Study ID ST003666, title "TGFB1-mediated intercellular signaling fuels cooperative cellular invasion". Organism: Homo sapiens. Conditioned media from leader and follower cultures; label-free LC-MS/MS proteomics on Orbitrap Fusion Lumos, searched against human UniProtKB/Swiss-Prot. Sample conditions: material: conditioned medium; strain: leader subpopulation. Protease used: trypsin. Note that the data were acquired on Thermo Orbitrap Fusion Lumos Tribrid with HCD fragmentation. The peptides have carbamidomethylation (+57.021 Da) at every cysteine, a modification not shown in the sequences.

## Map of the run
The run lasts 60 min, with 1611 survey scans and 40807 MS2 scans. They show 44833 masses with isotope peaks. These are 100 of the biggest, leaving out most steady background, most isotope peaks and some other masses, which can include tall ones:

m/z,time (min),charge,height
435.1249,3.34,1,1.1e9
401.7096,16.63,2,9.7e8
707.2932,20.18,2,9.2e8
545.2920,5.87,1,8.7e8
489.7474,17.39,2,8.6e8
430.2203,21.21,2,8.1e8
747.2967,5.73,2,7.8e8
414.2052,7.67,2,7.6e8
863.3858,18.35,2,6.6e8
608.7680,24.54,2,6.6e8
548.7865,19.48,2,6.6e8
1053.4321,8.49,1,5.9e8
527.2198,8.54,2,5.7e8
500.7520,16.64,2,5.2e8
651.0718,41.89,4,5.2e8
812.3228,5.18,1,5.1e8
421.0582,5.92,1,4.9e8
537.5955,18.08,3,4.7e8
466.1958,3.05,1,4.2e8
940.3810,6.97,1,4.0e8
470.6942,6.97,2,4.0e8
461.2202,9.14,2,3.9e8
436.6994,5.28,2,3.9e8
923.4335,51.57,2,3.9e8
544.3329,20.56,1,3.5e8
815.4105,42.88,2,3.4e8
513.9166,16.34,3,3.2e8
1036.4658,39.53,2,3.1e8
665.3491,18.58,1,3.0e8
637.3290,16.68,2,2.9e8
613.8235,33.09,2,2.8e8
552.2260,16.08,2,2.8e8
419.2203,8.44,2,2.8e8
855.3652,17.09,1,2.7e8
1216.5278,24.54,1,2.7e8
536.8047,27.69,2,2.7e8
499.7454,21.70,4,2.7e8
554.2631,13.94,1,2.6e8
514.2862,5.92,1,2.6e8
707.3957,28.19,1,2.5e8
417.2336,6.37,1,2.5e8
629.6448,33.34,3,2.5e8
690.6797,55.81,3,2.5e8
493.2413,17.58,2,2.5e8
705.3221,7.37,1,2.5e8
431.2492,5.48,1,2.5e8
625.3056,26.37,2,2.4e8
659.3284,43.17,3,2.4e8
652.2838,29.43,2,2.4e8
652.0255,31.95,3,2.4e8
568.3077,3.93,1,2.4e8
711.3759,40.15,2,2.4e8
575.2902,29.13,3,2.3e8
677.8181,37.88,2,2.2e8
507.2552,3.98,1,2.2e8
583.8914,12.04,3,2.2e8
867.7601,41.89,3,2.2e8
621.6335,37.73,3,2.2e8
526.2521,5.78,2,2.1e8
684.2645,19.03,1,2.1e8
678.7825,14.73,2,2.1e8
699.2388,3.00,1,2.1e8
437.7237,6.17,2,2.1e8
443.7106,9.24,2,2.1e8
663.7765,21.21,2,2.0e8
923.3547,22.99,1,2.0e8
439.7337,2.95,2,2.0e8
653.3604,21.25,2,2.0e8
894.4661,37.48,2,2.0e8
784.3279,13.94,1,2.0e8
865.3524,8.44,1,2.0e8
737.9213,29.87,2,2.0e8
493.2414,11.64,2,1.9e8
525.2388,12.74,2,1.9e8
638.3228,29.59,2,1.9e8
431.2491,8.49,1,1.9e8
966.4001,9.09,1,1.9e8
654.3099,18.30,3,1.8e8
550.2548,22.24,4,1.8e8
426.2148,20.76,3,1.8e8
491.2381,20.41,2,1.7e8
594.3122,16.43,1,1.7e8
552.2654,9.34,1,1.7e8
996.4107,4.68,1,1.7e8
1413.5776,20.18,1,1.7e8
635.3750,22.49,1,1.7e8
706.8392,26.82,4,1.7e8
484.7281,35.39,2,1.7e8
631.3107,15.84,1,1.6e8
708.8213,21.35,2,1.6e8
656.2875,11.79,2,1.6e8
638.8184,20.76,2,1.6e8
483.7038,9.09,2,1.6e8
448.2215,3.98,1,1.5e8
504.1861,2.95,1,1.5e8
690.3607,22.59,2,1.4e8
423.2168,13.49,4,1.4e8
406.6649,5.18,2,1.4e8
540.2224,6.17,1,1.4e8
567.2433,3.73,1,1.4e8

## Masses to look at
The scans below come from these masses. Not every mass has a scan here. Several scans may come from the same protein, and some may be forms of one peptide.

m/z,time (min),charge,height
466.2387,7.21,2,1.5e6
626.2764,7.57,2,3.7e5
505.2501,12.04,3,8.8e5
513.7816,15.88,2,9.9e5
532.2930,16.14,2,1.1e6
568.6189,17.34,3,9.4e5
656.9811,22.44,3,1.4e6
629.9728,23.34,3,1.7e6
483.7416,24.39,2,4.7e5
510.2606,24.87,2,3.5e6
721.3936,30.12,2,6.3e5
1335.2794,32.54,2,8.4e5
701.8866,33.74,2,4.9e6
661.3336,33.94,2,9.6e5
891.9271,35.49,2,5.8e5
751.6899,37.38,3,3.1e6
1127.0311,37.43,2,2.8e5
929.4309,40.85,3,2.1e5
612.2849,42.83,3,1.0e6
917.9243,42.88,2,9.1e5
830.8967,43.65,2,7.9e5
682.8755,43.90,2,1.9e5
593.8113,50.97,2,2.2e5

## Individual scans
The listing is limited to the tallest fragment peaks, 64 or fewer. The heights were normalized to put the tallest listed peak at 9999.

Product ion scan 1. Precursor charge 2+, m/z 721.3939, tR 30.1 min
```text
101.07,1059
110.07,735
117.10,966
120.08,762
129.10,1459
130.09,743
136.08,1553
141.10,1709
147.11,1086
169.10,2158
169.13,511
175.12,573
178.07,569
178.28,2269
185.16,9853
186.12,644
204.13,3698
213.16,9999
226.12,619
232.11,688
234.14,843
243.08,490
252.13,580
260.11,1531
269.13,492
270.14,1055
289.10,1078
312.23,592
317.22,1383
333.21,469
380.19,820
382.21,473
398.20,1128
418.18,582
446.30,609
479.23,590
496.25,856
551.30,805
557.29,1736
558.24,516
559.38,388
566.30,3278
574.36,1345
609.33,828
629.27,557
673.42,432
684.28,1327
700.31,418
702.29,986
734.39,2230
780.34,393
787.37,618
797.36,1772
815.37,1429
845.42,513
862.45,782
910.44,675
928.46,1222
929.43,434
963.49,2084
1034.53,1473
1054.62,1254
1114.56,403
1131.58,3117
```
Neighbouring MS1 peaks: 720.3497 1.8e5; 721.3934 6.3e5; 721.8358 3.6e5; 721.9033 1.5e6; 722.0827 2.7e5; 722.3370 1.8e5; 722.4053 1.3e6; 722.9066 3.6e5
Peak identities:
| m/z | ion |
|---|---|
| 101.07 | imm(Q) |
| 129.10 | y1-H2O |
| 130.09 | y1-NH3 |
| 147.11 | y1 |
| 232.11 | a2 |
| 234.14 | y2 |
| 260.11 | b2 |
| 333.21 | y3 |
| 446.30 | y4 |
| 559.38 | y5 |
| 673.42 | y6 |
| 1054.62 | y10 |
Proposed peptides:
- VCQPGNLNILVSK: 0.90
Source protein: Cysteine-rich motor neuron 1 protein (CRIM1, Q9NZV1)

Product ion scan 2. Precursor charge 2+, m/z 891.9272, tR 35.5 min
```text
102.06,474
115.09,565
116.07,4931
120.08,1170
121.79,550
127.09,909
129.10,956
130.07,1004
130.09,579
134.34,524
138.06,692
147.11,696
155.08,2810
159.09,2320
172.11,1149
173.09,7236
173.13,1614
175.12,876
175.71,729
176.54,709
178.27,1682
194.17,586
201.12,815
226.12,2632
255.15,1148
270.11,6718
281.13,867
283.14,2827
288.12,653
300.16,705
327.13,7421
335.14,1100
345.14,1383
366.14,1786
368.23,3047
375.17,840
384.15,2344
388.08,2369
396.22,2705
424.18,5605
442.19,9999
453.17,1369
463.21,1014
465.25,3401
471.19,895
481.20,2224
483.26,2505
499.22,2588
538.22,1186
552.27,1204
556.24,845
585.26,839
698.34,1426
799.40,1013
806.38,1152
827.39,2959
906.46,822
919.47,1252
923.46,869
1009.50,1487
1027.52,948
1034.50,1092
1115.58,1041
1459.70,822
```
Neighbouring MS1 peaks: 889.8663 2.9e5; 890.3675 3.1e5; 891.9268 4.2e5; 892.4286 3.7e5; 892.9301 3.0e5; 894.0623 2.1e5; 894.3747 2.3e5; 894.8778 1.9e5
Peak identities:
| m/z | ion |
|---|---|
| 102.06 | imm(E) |
| 116.07 | y1 |
| 155.08 | y2-H2O |
| 173.09 | y2 |
| 173.13 | a2 |
| 201.12 | b2 |
| 226.12 | internal-PGA |
| 270.11 | y3-H2O |
| 283.14 | internal-PGAG |
| 288.12 | y3 |
| 327.13 | y4-H2O |
| 345.14 | y4 |
| 396.22 | internal-PGAGL |
| 424.18 | y5-H2O |
| 442.19 | y5 |
| 465.25 | b6-H2O |
| 481.20 | y6-H2O |
| 483.26 | b6 |
| 499.22 | y6 |
| 538.22 | y7-H2O |
| 556.24 | y7 |
| 1009.50 | b11-H2O |
| 1027.52 | b11 |
Proposed peptides:
- SLPGAGLSSQELSGGPGDGP: 0.99
Source protein: Transcription intermediary factor 1-beta (TRIM28, Q13263)

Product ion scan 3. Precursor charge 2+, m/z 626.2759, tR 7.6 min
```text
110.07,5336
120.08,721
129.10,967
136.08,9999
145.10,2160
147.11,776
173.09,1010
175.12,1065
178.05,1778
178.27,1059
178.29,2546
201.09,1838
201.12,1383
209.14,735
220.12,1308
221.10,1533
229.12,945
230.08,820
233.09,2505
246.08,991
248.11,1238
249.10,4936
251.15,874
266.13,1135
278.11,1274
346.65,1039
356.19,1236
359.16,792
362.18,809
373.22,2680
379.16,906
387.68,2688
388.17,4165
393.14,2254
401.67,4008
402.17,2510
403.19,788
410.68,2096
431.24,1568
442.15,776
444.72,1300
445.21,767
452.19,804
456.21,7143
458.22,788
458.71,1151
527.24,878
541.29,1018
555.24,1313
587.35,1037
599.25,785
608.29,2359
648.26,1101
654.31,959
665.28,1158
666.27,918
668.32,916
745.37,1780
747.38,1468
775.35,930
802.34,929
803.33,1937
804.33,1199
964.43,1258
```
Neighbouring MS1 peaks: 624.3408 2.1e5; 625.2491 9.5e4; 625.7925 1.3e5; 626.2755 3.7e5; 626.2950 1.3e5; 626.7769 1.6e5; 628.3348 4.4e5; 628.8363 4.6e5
Peak identities:
| m/z | ion |
|---|---|
| 145.10 | a2 |
| 173.09 | b2 |
| 175.12 | y1 |
| 356.19 | y3-NH3 |
| 373.22 | y3 |
| 587.35 | y5 |
| 747.38 | y6 |
| 964.43 | y8 |
Proposed peptides:
- TADGCCTLPTR: 0.85
Source protein: Cysteine-rich motor neuron 1 protein (CRIM1, Q9NZV1)

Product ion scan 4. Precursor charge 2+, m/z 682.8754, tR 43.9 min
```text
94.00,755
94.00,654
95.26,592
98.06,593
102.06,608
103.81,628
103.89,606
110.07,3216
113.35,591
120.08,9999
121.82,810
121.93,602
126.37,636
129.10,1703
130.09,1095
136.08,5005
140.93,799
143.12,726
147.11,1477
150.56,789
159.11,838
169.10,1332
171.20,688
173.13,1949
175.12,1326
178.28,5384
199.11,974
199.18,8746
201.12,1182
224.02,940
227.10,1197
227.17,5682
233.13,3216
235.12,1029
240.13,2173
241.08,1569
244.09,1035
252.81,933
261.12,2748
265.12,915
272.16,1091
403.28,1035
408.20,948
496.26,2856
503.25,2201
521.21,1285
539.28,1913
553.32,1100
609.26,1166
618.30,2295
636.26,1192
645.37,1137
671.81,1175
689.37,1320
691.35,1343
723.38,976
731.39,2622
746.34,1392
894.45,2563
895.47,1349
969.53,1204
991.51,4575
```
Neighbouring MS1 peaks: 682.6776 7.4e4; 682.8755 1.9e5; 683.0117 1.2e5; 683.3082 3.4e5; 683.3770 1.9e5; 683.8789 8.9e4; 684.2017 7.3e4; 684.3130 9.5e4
Peak identities:
| m/z | ion |
|---|---|
| 102.06 | imm(E) |
| 120.08 | imm(F) |
| 129.10 | y1-H2O |
| 130.09 | y1-NH3 |
| 136.08 | imm(Y) |
| 147.11 | y1 |
| 199.18 | a2 |
| 227.17 | b2 |
| 233.13 | internal-PY-CO |
| 244.09 | internal-EN |
| 261.12 | internal-PY |
| 496.26 | y8^2 |
| 503.25 | internal-PYIE |
| 618.30 | y5 |
| 731.39 | y6 |
| 894.45 | y7 |
| 991.51 | y8 |
Proposed peptides:
- ILFPYIEENVK: 0.99
Source protein: Enolase-phosphatase E1 (ENOPH1, Q9UHY7)

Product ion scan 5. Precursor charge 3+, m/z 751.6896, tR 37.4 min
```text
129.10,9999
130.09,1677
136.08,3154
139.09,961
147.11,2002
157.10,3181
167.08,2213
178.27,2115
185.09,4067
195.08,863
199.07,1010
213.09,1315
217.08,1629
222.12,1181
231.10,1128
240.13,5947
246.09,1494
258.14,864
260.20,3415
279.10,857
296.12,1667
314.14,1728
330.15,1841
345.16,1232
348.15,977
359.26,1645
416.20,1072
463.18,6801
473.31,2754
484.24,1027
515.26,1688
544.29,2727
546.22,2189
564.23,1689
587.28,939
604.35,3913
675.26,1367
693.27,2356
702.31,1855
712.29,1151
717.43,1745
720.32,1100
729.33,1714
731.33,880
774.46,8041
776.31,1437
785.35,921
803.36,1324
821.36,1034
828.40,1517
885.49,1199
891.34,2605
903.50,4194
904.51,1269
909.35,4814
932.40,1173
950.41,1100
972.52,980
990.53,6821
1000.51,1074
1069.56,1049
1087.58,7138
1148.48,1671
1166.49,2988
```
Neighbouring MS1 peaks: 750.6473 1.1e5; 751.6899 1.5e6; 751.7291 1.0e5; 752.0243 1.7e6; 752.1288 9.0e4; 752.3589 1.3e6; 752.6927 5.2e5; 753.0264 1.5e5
Peak identities:
| m/z | ion |
|---|---|
| 129.10 | y1-H2O |
| 130.09 | y1-NH3 |
| 136.08 | imm(Y) |
| 147.11 | y1 |
| 157.10 | internal-PS-CO |
| 167.08 | internal-PS-H2O |
| 185.09 | internal-PS |
| 199.07 | internal-DT-H2O |
| 213.09 | internal-DP |
| 217.08 | internal-DT |
| 231.10 | internal-TE |
| 240.13 | b2-H2O |
| 246.09 | internal-MN |
| 258.14 | b2 |
| 260.20 | y2 |
| 279.10 | internal-YD |
| 296.12 | internal-TDP-H2O |
| 314.14 | internal-TDP |
| 330.15 | internal-PSY-H2O |
| 345.16 | internal-MNV |
| 348.15 | internal-PSY |
| 359.26 | y3 |
| 416.20 | internal-GLMN |
| 463.18 | internal-PSYD |
| 473.31 | y4 |
| 484.24 | internal-PSEGL |
| 544.29 | y10^2 |
| 564.23 | internal-PSYDT |
| 587.28 | b5-H2O |
| 604.35 | y5 |
| 693.27 | internal-PSYDTE |
| 702.31 | b6-H2O |
| 717.43 | y6 |
| 720.32 | b6 |
| 774.46 | y7 |
| 803.36 | b7-H2O |
| 885.49 | y8-H2O |
| 903.50 | y8 |
| 932.40 | b8-H2O |
| 950.41 | b8 |
| 972.52 | y9-H2O |
| 990.53 | y9 |
| 1069.56 | y10-H2O |
| 1087.58 | y10 |
| 1148.48 | b10-H2O |
| 1166.49 | b10 |
Proposed peptides:
- EKPSYDTETDPSEGLMNVLK: 0.99
Source protein: Calcyclin-binding protein (CACYBP, Q9HB71)

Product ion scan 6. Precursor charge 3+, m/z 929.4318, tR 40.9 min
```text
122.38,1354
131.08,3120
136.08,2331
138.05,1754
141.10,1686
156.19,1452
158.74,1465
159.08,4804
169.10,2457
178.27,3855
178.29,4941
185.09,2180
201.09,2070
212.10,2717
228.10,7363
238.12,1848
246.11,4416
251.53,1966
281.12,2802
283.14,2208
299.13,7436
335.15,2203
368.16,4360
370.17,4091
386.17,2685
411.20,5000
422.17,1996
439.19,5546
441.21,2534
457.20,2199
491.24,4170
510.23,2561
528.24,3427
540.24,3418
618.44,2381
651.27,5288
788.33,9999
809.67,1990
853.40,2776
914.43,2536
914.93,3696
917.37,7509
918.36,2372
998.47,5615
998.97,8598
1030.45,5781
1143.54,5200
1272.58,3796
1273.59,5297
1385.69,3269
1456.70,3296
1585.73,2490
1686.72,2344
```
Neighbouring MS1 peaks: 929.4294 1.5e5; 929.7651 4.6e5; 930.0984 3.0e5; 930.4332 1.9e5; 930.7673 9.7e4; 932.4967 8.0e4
Peak identities:
| m/z | ion |
|---|---|
| 131.08 | a2 |
| 141.10 | internal-PA-CO |
| 159.08 | b2 |
| 169.10 | internal-PA |
| 185.09 | internal-SP |
| 201.09 | internal-AE |
| 228.10 | b3-H2O |
| 246.11 | b3 |
| 283.14 | internal-PAGG |
| 299.13 | b4-H2O |
| 335.15 | y2 |
| 386.17 | b5-H2O |
| 411.20 | internal-PAGGGA |
| 457.20 | b6-H2O |
| 491.24 | y4 |
| 528.24 | b7-H2O |
| 651.27 | y5 |
| 788.33 | y6 |
| 914.43 | y17^2 |
| 914.93 | y17^2+i |
| 917.37 | y7 |
| 998.47 | y19^2 |
| 998.97 | y19^2+i |
| 1030.45 | y8 |
| 1143.54 | y9 |
| 1272.58 | y10 |
| 1273.59 | y10+i |
| 1456.70 | y12 |
| 1585.73 | y13 |
Proposed peptides:
- SASASAAASSPAGGGAEALELLEHCGVCR: 0.99
Source protein: Transcription intermediary factor 1-beta (TRIM28, Q13263)

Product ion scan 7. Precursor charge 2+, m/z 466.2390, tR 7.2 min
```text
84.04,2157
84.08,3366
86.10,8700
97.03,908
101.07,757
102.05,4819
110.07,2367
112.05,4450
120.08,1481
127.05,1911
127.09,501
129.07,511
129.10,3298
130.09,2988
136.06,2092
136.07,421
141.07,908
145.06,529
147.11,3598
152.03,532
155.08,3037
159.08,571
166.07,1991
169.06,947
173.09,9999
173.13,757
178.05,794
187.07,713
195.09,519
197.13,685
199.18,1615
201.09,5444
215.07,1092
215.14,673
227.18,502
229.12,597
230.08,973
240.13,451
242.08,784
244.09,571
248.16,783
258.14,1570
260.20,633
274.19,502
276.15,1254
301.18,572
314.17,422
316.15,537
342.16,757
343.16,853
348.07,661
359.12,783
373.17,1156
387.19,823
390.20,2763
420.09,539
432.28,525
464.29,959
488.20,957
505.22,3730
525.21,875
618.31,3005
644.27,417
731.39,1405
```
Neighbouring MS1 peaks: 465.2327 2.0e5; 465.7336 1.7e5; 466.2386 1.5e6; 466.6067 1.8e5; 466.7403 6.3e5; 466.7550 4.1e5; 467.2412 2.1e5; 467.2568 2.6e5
Peak identities:
| m/z | ion |
|---|---|
| 84.04 | imm(E-H2O) |
| 84.08 | imm(K-NH3) |
| 86.10 | imm(L/I) |
| 102.05 | imm(E) |
| 129.10 | y1-H2O |
| 130.09 | y1-NH3 |
| 147.11 | y1 |
| 173.09 | a2 |
| 199.18 | internal-LL-CO |
| 201.09 | b2 |
| 227.18 | internal-LL |
| 229.12 | internal-LD |
| 230.08 | internal-DN |
| 244.09 | internal-NE |
| 258.14 | y2-H2O |
| 276.15 | y2 |
| 314.17 | b3 |
| 343.16 | internal-LDN |
| 359.12 | internal-DNE |
| 373.17 | y3-NH3 |
| 390.20 | y3 |
| 488.20 | y4-NH3 |
| 505.22 | y4 |
| 618.31 | y5 |
| 731.39 | y6 |
Proposed peptides:
- AELLDNEK: 0.99
Source protein: Calcyclin-binding protein (CACYBP, Q9HB71)

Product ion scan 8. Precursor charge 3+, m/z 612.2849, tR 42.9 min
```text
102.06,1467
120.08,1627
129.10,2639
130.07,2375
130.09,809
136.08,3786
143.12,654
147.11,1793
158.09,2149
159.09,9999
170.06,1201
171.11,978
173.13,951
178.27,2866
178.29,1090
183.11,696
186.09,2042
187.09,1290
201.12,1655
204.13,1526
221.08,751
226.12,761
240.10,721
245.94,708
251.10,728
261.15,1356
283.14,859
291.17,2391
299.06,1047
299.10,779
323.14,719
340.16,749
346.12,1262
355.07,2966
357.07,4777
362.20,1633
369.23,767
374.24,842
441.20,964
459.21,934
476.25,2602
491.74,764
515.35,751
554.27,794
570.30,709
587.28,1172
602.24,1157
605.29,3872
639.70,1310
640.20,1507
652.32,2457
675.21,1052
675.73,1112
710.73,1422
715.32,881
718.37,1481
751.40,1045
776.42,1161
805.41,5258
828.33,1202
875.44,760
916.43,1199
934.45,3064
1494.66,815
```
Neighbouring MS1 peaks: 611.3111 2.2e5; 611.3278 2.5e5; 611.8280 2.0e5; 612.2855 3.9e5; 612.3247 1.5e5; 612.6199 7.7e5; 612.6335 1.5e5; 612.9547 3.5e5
Peak identities:
| m/z | ion |
|---|---|
| 102.06 | imm(E) |
| 129.10 | y1-H2O |
| 130.09 | y1-NH3 |
| 147.11 | y1 |
| 158.09 | a2 |
| 159.09 | imm(W) |
| 173.13 | internal-SL-CO |
| 183.11 | internal-SL-H2O |
| 186.09 | b2 |
| 201.12 | internal-SL |
| 204.13 | y2 |
| 240.10 | b3-NH3 |
| 291.17 | y3 |
| 340.16 | b4-H2O |
| 362.20 | y4 |
| 459.21 | internal-TEDL |
| 476.25 | y5 |
| 587.28 | y6-H2O |
| 602.24 | b6 |
| 605.29 | y6 |
| 715.32 | b7 |
| 718.37 | y7 |
| 805.41 | y8 |
| 934.45 | y9 |
Proposed peptides:
- NAATEDLWESLENASGK: 0.99
Source protein: Puromycin-sensitive aminopeptidase (NPEPPS, P55786)

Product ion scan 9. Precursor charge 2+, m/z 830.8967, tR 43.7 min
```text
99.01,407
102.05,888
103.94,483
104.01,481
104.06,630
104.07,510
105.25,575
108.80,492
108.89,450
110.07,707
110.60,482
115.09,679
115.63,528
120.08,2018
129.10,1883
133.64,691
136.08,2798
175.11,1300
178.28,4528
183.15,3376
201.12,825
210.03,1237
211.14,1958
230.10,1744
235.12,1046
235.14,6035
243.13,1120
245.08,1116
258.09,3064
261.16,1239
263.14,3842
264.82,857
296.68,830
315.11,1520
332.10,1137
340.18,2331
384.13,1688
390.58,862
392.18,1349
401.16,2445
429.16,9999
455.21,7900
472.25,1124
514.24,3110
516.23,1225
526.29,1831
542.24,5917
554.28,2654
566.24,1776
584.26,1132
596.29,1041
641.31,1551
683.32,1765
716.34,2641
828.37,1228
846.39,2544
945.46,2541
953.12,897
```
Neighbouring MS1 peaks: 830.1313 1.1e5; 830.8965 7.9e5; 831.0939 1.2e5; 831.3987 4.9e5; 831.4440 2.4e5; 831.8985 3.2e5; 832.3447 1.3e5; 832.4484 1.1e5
Peak identities:
| m/z | ion |
|---|---|
| 102.05 | imm(E) |
| 136.08 | imm(Y) |
| 175.11 | y2 |
| 235.14 | a2 |
| 263.14 | b2 |
| 315.11 | internal-PCG |
| 332.10 | internal-CGN |
| 340.18 | internal-EPI |
| 392.18 | b3 |
| 429.16 | internal-PCGN |
| 455.21 | internal-PIED |
| 542.24 | internal-PCGNI |
| 554.28 | internal-PIEDV |
| 641.31 | internal-PCGNIV |
| 716.34 | y7 |
| 828.37 | b7-H2O |
| 846.39 | b7 |
| 945.46 | b8 |
Proposed peptides:
- YVEPIEDVPCGNIVG: 0.80
Source protein: Elongation factor 2 (EEF2, P13639), if the peptide is right

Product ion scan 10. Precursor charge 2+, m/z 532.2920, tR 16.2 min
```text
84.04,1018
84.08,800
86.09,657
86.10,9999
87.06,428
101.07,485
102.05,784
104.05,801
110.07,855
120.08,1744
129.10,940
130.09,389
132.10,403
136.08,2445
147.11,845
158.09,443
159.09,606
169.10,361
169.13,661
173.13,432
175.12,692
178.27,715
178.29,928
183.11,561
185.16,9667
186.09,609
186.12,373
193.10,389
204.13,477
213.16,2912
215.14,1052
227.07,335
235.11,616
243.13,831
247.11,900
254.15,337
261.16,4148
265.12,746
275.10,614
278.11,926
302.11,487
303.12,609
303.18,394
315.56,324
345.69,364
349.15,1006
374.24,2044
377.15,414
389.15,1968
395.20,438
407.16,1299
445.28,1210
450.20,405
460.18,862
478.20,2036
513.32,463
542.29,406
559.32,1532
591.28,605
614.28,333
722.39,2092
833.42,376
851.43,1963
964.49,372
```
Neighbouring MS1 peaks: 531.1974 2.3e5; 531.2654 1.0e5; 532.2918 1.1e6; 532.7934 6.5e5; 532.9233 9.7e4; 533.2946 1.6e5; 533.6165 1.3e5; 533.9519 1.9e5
Peak identities:
| m/z | ion |
|---|---|
| 84.04 | imm(E-H2O) |
| 84.08 | imm(K-NH3) |
| 86.10 | imm(L/I) |
| 87.06 | imm(N) |
| 102.05 | imm(E) |
| 129.10 | y1-H2O |
| 130.09 | y1-NH3 |
| 136.08 | imm(Y) |
| 147.11 | y1 |
| 158.09 | internal-NA-CO |
| 185.16 | a2 |
| 186.09 | internal-NA |
| 186.12 | y2-H2O |
| 204.13 | y2 |
| 213.16 | b2 |
| 215.14 | internal-LE-CO |
| 243.13 | internal-LE |
| 261.16 | y3 |
| 278.11 | internal-YN |
| 349.15 | internal-YNA |
| 374.24 | y4 |
| 389.15 | internal-EYN-H2O |
| 407.16 | internal-EYN |
| 445.28 | y5 |
| 478.20 | internal-EYNA |
| 542.29 | y6-NH3 |
| 559.32 | y6 |
| 722.39 | y7 |
| 833.42 | y8-H2O |
| 851.43 | y8 |
Proposed peptides:
- VLEYNAIGGK: 0.99
Source protein: Farnesyl pyrophosphate synthase (FDPS, P14324)

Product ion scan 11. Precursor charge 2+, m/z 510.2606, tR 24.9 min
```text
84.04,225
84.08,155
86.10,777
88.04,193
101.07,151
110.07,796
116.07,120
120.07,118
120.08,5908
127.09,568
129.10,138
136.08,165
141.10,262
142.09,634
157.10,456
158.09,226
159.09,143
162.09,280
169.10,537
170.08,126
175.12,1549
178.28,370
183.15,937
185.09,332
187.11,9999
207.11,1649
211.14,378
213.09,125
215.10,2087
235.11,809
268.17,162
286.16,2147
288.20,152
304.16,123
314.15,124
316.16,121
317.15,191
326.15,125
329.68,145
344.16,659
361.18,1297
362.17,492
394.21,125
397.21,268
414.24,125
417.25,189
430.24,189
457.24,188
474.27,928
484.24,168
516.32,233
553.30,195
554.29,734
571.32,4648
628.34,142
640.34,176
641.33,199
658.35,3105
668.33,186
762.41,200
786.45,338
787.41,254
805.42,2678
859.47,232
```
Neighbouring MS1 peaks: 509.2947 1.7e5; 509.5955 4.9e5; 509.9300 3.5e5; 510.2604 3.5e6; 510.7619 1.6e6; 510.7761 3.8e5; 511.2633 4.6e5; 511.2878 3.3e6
Peak identities:
| m/z | ion |
|---|---|
| 84.04 | imm(E-H2O) |
| 86.10 | imm(L/I) |
| 88.04 | a1 |
| 120.08 | imm(F) |
| 157.10 | internal-SP-CO |
| 158.09 | y1-NH3 |
| 175.12 | y1 |
| 183.15 | internal-PI-CO |
| 185.09 | internal-SP |
| 187.11 | a2 |
| 207.11 | internal-FS-CO |
| 211.14 | internal-PI |
| 215.10 | b2 |
| 235.11 | internal-FS |
| 268.17 | internal-PIG |
| 286.16 | y5^2 |
| 304.16 | y2 |
| 329.68 | y6^2 |
| 344.16 | b3-H2O |
| 361.18 | y3 |
| 362.17 | b3 |
| 394.21 | y7-H2O^2 |
| 397.21 | internal-PIGE |
| 457.24 | y4-NH3 |
| 474.27 | y4 |
| 553.30 | y5-H2O |
| 554.29 | y5-NH3 |
| 571.32 | y5 |
| 640.34 | y6-H2O |
| 641.33 | b6-H2O |
| 658.35 | y6 |
| 787.41 | y7-H2O |
| 805.42 | y7 |
Proposed peptides:
- DVFSPIGER: 0.99
Source protein: Puromycin-sensitive aminopeptidase (NPEPPS, P55786)

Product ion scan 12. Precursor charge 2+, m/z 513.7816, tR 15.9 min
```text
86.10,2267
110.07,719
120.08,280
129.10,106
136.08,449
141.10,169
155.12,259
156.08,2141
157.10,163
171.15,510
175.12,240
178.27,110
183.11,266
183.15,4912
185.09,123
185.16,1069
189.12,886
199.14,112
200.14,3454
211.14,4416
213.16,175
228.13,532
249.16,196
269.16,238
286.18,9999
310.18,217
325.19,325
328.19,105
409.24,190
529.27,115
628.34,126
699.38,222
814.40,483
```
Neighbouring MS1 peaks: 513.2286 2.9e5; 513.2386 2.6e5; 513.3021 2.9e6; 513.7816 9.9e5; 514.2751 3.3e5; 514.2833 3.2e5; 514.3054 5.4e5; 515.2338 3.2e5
Peak identities:
| m/z | ion |
|---|---|
| 86.10 | imm(L/I) |
| 175.12 | y1 |
| 185.16 | a2 |
| 213.16 | b2 |
| 310.18 | b3-H2O |
| 328.19 | b3 |
| 628.34 | y6 |
| 699.38 | y7 |
| 814.40 | y8 |
Proposed peptides:
- LVDADGPLAR: 0.90
Source protein: Disintegrin and metalloproteinase domain-containing protein 10 (ADAM10, O14672)

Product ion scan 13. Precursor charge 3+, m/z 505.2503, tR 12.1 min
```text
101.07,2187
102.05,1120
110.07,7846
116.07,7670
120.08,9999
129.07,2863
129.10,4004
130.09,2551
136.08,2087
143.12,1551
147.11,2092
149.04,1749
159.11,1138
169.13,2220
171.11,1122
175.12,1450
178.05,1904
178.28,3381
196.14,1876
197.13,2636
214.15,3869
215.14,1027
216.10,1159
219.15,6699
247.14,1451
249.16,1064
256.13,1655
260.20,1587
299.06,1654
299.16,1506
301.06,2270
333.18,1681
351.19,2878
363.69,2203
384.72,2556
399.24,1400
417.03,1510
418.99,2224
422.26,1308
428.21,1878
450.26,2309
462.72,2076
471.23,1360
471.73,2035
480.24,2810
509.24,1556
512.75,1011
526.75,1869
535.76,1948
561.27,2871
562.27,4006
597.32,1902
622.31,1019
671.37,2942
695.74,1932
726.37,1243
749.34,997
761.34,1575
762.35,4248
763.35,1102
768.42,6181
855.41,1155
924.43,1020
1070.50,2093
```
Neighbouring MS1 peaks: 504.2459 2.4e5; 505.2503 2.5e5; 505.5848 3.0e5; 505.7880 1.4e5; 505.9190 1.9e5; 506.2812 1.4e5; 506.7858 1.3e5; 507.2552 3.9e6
Peak identities:
| m/z | ion |
|---|---|
| 101.07 | imm(Q) |
| 102.05 | imm(E) |
| 110.07 | imm(H) |
| 116.07 | y1 |
| 120.08 | imm(F) |
| 256.13 | y3-H2O |
| 333.18 | b3-H2O |
| 351.19 | b3 |
| 363.69 | b6^2 |
| 422.26 | a4 |
| 428.21 | b7^2 |
| 450.26 | b4 |
| 462.72 | b8-H2O^2 |
| 471.73 | b8^2 |
| 526.75 | b9-H2O^2 |
| 535.76 | b9^2 |
| 597.32 | b5 |
| 726.37 | b6 |
| 855.41 | b7 |
| 924.43 | b8-H2O |
| 1070.50 | b9 |
Proposed peptides:
- RGHVFEESQVAGTP: 0.99
Source protein: Elongation factor 2 (EEF2, P13639)

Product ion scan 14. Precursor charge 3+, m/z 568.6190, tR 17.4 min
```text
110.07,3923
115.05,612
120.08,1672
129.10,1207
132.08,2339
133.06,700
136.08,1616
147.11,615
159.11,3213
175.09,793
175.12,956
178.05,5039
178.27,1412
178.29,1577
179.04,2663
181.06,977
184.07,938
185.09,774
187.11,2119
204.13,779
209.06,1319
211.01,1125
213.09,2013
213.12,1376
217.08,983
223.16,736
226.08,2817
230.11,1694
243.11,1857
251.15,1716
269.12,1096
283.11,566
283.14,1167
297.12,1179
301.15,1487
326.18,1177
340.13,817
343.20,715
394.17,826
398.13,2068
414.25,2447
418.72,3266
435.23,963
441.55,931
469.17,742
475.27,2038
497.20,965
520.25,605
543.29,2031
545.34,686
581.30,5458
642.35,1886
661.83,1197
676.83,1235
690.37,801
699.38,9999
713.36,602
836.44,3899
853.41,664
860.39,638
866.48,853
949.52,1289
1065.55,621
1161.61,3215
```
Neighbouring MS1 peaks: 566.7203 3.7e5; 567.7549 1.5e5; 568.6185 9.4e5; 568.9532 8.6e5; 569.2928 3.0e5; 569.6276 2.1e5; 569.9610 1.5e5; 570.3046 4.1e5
Peak identities:
| m/z | ion |
|---|---|
| 110.07 | imm(H) |
| 159.11 | internal-SV-CO |
| 175.12 | y1 |
| 185.09 | internal-PD-CO |
| 187.11 | internal-SV |
| 213.09 | internal-PD |
| 223.16 | internal-IH-CO |
| 226.08 | b2-NH3 |
| 243.11 | b2 |
| 251.15 | internal-IH |
| 283.14 | internal-NSV-H2O |
| 301.15 | internal-NSV |
| 340.13 | b3-NH3 |
| 414.25 | y4 |
| 418.72 | y8^2 |
| 475.27 | y9^2 |
| 520.25 | internal-PDIHG |
| 543.29 | y5 |
| 581.30 | y11^2 |
| 642.35 | y6 |
| 699.38 | y7 |
| 836.44 | y8 |
| 949.52 | y9 |
| 1161.61 | y11 |
Proposed peptides:
- NQNSVPDIHGVEAPAR: 0.99
Source protein: Dystroglycan 1 (DAG1, Q14118)

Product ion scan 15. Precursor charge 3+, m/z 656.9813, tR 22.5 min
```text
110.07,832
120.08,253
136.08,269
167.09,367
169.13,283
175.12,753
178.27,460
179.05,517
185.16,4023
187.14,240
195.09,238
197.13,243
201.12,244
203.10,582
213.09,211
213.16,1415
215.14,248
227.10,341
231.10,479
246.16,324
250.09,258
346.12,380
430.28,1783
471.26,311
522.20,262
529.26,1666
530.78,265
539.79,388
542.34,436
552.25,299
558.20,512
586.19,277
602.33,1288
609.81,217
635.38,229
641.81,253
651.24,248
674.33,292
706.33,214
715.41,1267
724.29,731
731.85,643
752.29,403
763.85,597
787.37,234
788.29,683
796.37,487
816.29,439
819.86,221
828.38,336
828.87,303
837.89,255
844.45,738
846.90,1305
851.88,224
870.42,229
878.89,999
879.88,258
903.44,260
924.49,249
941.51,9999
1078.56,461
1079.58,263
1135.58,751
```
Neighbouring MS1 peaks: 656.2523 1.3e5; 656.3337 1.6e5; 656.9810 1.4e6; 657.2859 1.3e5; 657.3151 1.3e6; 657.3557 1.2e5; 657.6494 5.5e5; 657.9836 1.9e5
Peak identities:
| m/z | ion |
|---|---|
| 110.07 | imm(H) |
| 167.09 | internal-GH-CO |
| 175.12 | y1 |
| 185.16 | a2 |
| 187.14 | internal-LT-CO |
| 195.09 | internal-GH |
| 197.13 | internal-LT-H2O |
| 203.10 | internal-TE-CO |
| 213.09 | internal-TE-H2O |
| 213.16 | b2 |
| 215.14 | internal-LT |
| 227.10 | internal-PE |
| 231.10 | internal-TE |
| 246.16 | y2 |
| 346.12 | internal-TED |
| 430.28 | y4 |
| 471.26 | y9^2 |
| 530.78 | y10-H2O^2 |
| 539.79 | y10^2 |
| 602.33 | y6 |
| 641.81 | y12^2 |
| 674.33 | y13-CH4SO^2 |
| 706.33 | y13^2 |
| 715.41 | y7 |
| 731.85 | y14-CH4SO^2 |
| 763.85 | y14^2 |
| 796.37 | y15-CH4SO^2 |
| 819.86 | y15-NH3^2 |
| 828.38 | y15^2 |
| 844.45 | y8 |
| 846.90 | y16-CH4SO^2 |
| 878.89 | y16^2 |
| 924.49 | y9-NH3 |
| 941.51 | y9 |
| 1078.56 | y10 |
| 1135.58 | y11 |
Proposed peptides:
- VLTEDEM(ox)GHPEIGDAIAR: 0.99
Source protein: Farnesyl pyrophosphate synthase (FDPS, P14324)

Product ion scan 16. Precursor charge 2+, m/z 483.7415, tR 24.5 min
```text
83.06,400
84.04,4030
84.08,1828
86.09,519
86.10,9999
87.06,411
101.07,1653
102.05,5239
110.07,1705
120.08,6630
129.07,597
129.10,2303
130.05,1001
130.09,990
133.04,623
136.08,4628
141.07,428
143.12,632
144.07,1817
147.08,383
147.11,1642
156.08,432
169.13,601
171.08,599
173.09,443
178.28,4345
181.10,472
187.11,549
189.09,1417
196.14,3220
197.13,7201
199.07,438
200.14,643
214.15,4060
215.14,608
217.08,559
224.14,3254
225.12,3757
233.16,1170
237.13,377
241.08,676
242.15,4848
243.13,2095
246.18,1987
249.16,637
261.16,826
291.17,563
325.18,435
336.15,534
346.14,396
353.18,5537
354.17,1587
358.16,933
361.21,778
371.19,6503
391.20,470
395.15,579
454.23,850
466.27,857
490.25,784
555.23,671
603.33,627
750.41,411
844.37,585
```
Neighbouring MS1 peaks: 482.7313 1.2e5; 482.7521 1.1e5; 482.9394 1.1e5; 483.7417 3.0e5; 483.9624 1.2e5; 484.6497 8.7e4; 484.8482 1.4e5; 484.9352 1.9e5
Peak identities:
| m/z | ion |
|---|---|
| 84.04 | imm(E-H2O) |
| 84.08 | imm(K-NH3) |
| 86.10 | imm(L/I) |
| 102.05 | imm(E) |
| 120.08 | imm(F) |
| 129.10 | y1-H2O |
| 130.09 | y1-NH3 |
| 147.11 | y1 |
| 189.09 | a2 |
| 199.07 | b2-H2O |
| 217.08 | b2 |
| 246.18 | y2 |
| 336.15 | a3 |
| 346.14 | b3-H2O |
| 358.16 | internal-LED |
| 361.21 | y3 |
| 490.25 | y4 |
| 603.33 | y5 |
| 750.41 | y6 |
Proposed peptides:
- DTFLEDVK: 0.90
Source protein: Alpha-1-antiproteinase (SERPINA1, P34955, Bos taurus), a common contaminant

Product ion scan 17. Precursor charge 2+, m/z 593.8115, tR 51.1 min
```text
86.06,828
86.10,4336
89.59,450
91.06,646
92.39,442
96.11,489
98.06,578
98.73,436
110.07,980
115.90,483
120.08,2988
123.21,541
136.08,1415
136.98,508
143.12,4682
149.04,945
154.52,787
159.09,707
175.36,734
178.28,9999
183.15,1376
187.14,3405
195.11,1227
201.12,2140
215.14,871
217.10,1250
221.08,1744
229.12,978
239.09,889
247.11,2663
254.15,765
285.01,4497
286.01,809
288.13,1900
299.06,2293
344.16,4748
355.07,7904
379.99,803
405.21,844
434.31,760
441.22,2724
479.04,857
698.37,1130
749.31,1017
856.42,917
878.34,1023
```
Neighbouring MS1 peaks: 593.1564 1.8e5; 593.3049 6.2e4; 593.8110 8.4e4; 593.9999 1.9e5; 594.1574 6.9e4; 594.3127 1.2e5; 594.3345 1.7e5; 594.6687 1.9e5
Peak identities:
| m/z | ion |
|---|---|
| 86.10 | imm(L/I) |
| 120.08 | imm(F) |
| 217.10 | b2-H2O |
| 247.11 | y2 |
| 288.13 | b3-H2O |
| 344.16 | y3 |
| 405.21 | b4 |
| 441.22 | y4 |
Proposed peptides:
- FSAVLVEPPPM: 0.85
Source protein: Transcription intermediary factor 1-beta (TRIM28, Q13263)

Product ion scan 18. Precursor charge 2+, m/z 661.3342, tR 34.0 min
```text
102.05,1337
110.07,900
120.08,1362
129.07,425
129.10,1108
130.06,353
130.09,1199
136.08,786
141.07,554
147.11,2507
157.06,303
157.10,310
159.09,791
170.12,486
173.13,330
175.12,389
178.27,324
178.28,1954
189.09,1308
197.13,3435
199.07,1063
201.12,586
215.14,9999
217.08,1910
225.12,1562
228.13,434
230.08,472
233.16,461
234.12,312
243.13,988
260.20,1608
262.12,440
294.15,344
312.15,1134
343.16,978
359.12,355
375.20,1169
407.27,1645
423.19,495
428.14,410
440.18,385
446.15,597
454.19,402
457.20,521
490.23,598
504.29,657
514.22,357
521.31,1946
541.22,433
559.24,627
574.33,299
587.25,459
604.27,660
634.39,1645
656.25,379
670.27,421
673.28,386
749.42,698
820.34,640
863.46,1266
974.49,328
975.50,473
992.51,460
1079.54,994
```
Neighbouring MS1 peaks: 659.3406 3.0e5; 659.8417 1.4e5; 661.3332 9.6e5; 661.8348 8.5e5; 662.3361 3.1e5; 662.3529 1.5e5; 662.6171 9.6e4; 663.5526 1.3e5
Peak identities:
| m/z | ion |
|---|---|
| 102.05 | a1 |
| 120.08 | imm(F) |
| 129.10 | y1-H2O |
| 130.09 | y1-NH3 |
| 147.11 | y1 |
| 173.13 | internal-LS-CO |
| 189.09 | internal-SE-CO |
| 199.07 | internal-SE-H2O |
| 201.12 | internal-LS |
| 215.14 | a2 |
| 217.08 | internal-SE |
| 225.12 | b2-H2O |
| 228.13 | internal-LN |
| 230.08 | internal-ND |
| 234.12 | internal-NF-CO |
| 243.13 | b2 |
| 260.20 | y2 |
| 262.12 | internal-NF |
| 312.15 | b3-H2O |
| 343.16 | internal-NDL |
| 359.12 | internal-END |
| 375.20 | internal-LNF |
| 407.27 | y3 |
| 446.15 | internal-SEND |
| 457.20 | internal-NDLN |
| 490.23 | internal-DLNF |
| 504.29 | y4-NH3 |
| 521.31 | y4 |
| 634.39 | y5 |
| 670.27 | b6-H2O |
| 749.42 | y6 |
| 863.46 | y7 |
| 974.49 | y8-H2O |
| 992.51 | y8 |
| 1079.54 | y9 |
Proposed peptides:
- ELSENDLNFIK: 0.99
Source protein: Elongation factor 2 (EEF2, P13639)

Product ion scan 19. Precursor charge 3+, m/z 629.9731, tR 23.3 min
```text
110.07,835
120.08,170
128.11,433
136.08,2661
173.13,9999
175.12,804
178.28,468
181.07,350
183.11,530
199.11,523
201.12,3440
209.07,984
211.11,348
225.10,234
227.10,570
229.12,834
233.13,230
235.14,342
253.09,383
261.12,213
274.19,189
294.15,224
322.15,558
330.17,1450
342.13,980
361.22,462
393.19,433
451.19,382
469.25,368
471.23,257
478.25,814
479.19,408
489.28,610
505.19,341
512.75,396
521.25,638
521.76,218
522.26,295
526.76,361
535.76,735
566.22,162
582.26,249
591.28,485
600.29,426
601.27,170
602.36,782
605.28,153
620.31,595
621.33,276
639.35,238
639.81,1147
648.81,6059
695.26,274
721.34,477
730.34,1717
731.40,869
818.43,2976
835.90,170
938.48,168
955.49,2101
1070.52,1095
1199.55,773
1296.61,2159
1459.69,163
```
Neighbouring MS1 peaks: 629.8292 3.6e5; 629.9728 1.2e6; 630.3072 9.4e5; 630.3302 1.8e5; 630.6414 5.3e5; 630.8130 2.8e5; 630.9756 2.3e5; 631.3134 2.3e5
Peak identities:
| m/z | ion |
|---|---|
| 110.07 | imm(H) |
| 136.08 | imm(Y) |
| 173.13 | a2 |
| 175.12 | y1 |
| 183.11 | b2-H2O |
| 199.11 | internal-PE-CO |
| 201.12 | b2 |
| 211.11 | internal-EV-H2O |
| 225.10 | internal-HS |
| 227.10 | internal-PE |
| 229.12 | internal-EV |
| 233.13 | internal-YP-CO |
| 253.09 | internal-DH |
| 261.12 | internal-YP |
| 274.19 | y2 |
| 330.17 | b3 |
| 342.13 | internal-PED |
| 361.22 | y3 |
| 469.25 | y8-H2O^2 |
| 478.25 | y8^2 |
| 479.19 | internal-PEDH |
| 489.28 | y4 |
| 505.19 | internal-YPED |
| 526.76 | y9-H2O^2 |
| 535.76 | y9^2 |
| 566.22 | internal-PEDHS |
| 591.28 | y10-H2O^2 |
| 600.29 | y10^2 |
| 602.36 | y5 |
| 639.81 | y11-H2O^2 |
| 648.81 | y11^2 |
| 695.26 | internal-PEDHSE |
| 721.34 | y12-H2O^2 |
| 730.34 | y12^2 |
| 731.40 | y6 |
| 818.43 | y7 |
| 938.48 | y8-NH3 |
| 955.49 | y8 |
| 1070.52 | y9 |
| 1199.55 | y10 |
| 1296.61 | y11 |
| 1459.69 | y12 |
Proposed peptides:
- SIEVYPEDHSELQSVR: 0.99
Source protein: Dystroglycan 1 (DAG1, Q14118)

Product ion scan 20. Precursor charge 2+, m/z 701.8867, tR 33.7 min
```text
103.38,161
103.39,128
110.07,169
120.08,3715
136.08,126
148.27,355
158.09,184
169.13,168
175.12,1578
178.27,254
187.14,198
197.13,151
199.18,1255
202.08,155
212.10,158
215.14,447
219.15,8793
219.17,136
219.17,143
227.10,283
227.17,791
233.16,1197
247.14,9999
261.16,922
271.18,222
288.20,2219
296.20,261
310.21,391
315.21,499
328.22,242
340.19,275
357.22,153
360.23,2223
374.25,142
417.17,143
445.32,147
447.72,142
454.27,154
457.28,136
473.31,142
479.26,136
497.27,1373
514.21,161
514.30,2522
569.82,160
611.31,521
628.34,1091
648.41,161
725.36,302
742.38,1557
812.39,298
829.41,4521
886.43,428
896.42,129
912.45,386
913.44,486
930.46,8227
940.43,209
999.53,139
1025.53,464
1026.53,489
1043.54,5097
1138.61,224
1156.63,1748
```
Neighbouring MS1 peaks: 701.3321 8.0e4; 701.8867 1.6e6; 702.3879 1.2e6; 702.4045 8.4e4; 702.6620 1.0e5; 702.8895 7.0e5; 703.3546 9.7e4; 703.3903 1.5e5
Peak identities: no ion series assigned
Proposed peptides: none found

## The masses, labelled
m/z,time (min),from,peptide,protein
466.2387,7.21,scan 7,AELLDNEK,CACYBP
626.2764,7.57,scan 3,TADGCCTLPTR,CRIM1
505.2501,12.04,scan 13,RGHVFEESQVAGTP,EEF2
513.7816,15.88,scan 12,LVDADGPLAR,ADAM10
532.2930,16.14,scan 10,VLEYNAIGGK,FDPS
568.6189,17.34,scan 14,NQNSVPDIHGVEAPAR,DAG1
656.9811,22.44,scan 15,VLTEDEM(ox)GHPEIGDAIAR,FDPS
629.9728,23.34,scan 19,SIEVYPEDHSELQSVR,DAG1
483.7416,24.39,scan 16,DTFLEDVK,"SERPINA1 of Bos taurus, a contaminant"
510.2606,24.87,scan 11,DVFSPIGER,NPEPPS
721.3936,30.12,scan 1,VCQPGNLNILVSK,CRIM1
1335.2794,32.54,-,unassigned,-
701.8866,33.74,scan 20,unassigned,-
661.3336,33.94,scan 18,ELSENDLNFIK,EEF2
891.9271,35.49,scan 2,SLPGAGLSSQELSGGPGDGP,TRIM28
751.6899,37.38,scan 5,EKPSYDTETDPSEGLMNVLK,CACYBP
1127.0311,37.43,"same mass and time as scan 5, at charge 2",EKPSYDTETDPSEGLMNVLK,CACYBP
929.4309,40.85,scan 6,SASASAAASSPAGGGAEALELLEHCGVCR,TRIM28
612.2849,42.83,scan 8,NAATEDLWESLENASGK,NPEPPS
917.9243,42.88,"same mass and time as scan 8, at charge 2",NAATEDLWESLENASGK,NPEPPS
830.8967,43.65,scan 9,YVEPIEDVPCGNIVG (uncertain),"EEF2, if the peptide is right"
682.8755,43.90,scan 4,ILFPYIEENVK,ENOPH1
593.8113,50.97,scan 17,FSAVLVEPPPM,TRIM28

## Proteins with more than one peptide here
- Scans 1 and 3: 2 peptides of Cysteine-rich motor neuron 1 protein (CRIM1, Q9NZV1). These scans cover residues 221-233 and 280-290 of its 1036 residues.
- Scans 2, 6 and 17: 3 peptides of Transcription intermediary factor 1-beta (TRIM28, Q13263). These scans cover residues 41-69 and 805-835 of its 835 residues.
- Scans 5 and 7: 2 peptides of Calcyclin-binding protein (CACYBP, Q9HB71). These scans cover residues 52-59 and 177-196 of its 228 residues.
- Scans 8 and 11: 2 peptides of Puromycin-sensitive aminopeptidase (NPEPPS, P55786). These scans cover residues 472-488 and 681-689 of its 919 residues.
- Scans 10 and 15: 2 peptides of Farnesyl pyrophosphate synthase (FDPS, P14324). These scans cover residues 93-110 and 114-123 of its 419 residues.
- Scans 13 and 18: 2 peptides of Elongation factor 2 (EEF2, P13639). These scans cover residues 80-90 and 767-780 of its 858 residues. Scan 9 may belong here too.
- Scans 14 and 19: 2 peptides of Dystroglycan 1 (DAG1, Q14118). These scans cover residues 153-168 and 267-282 of its 895 residues.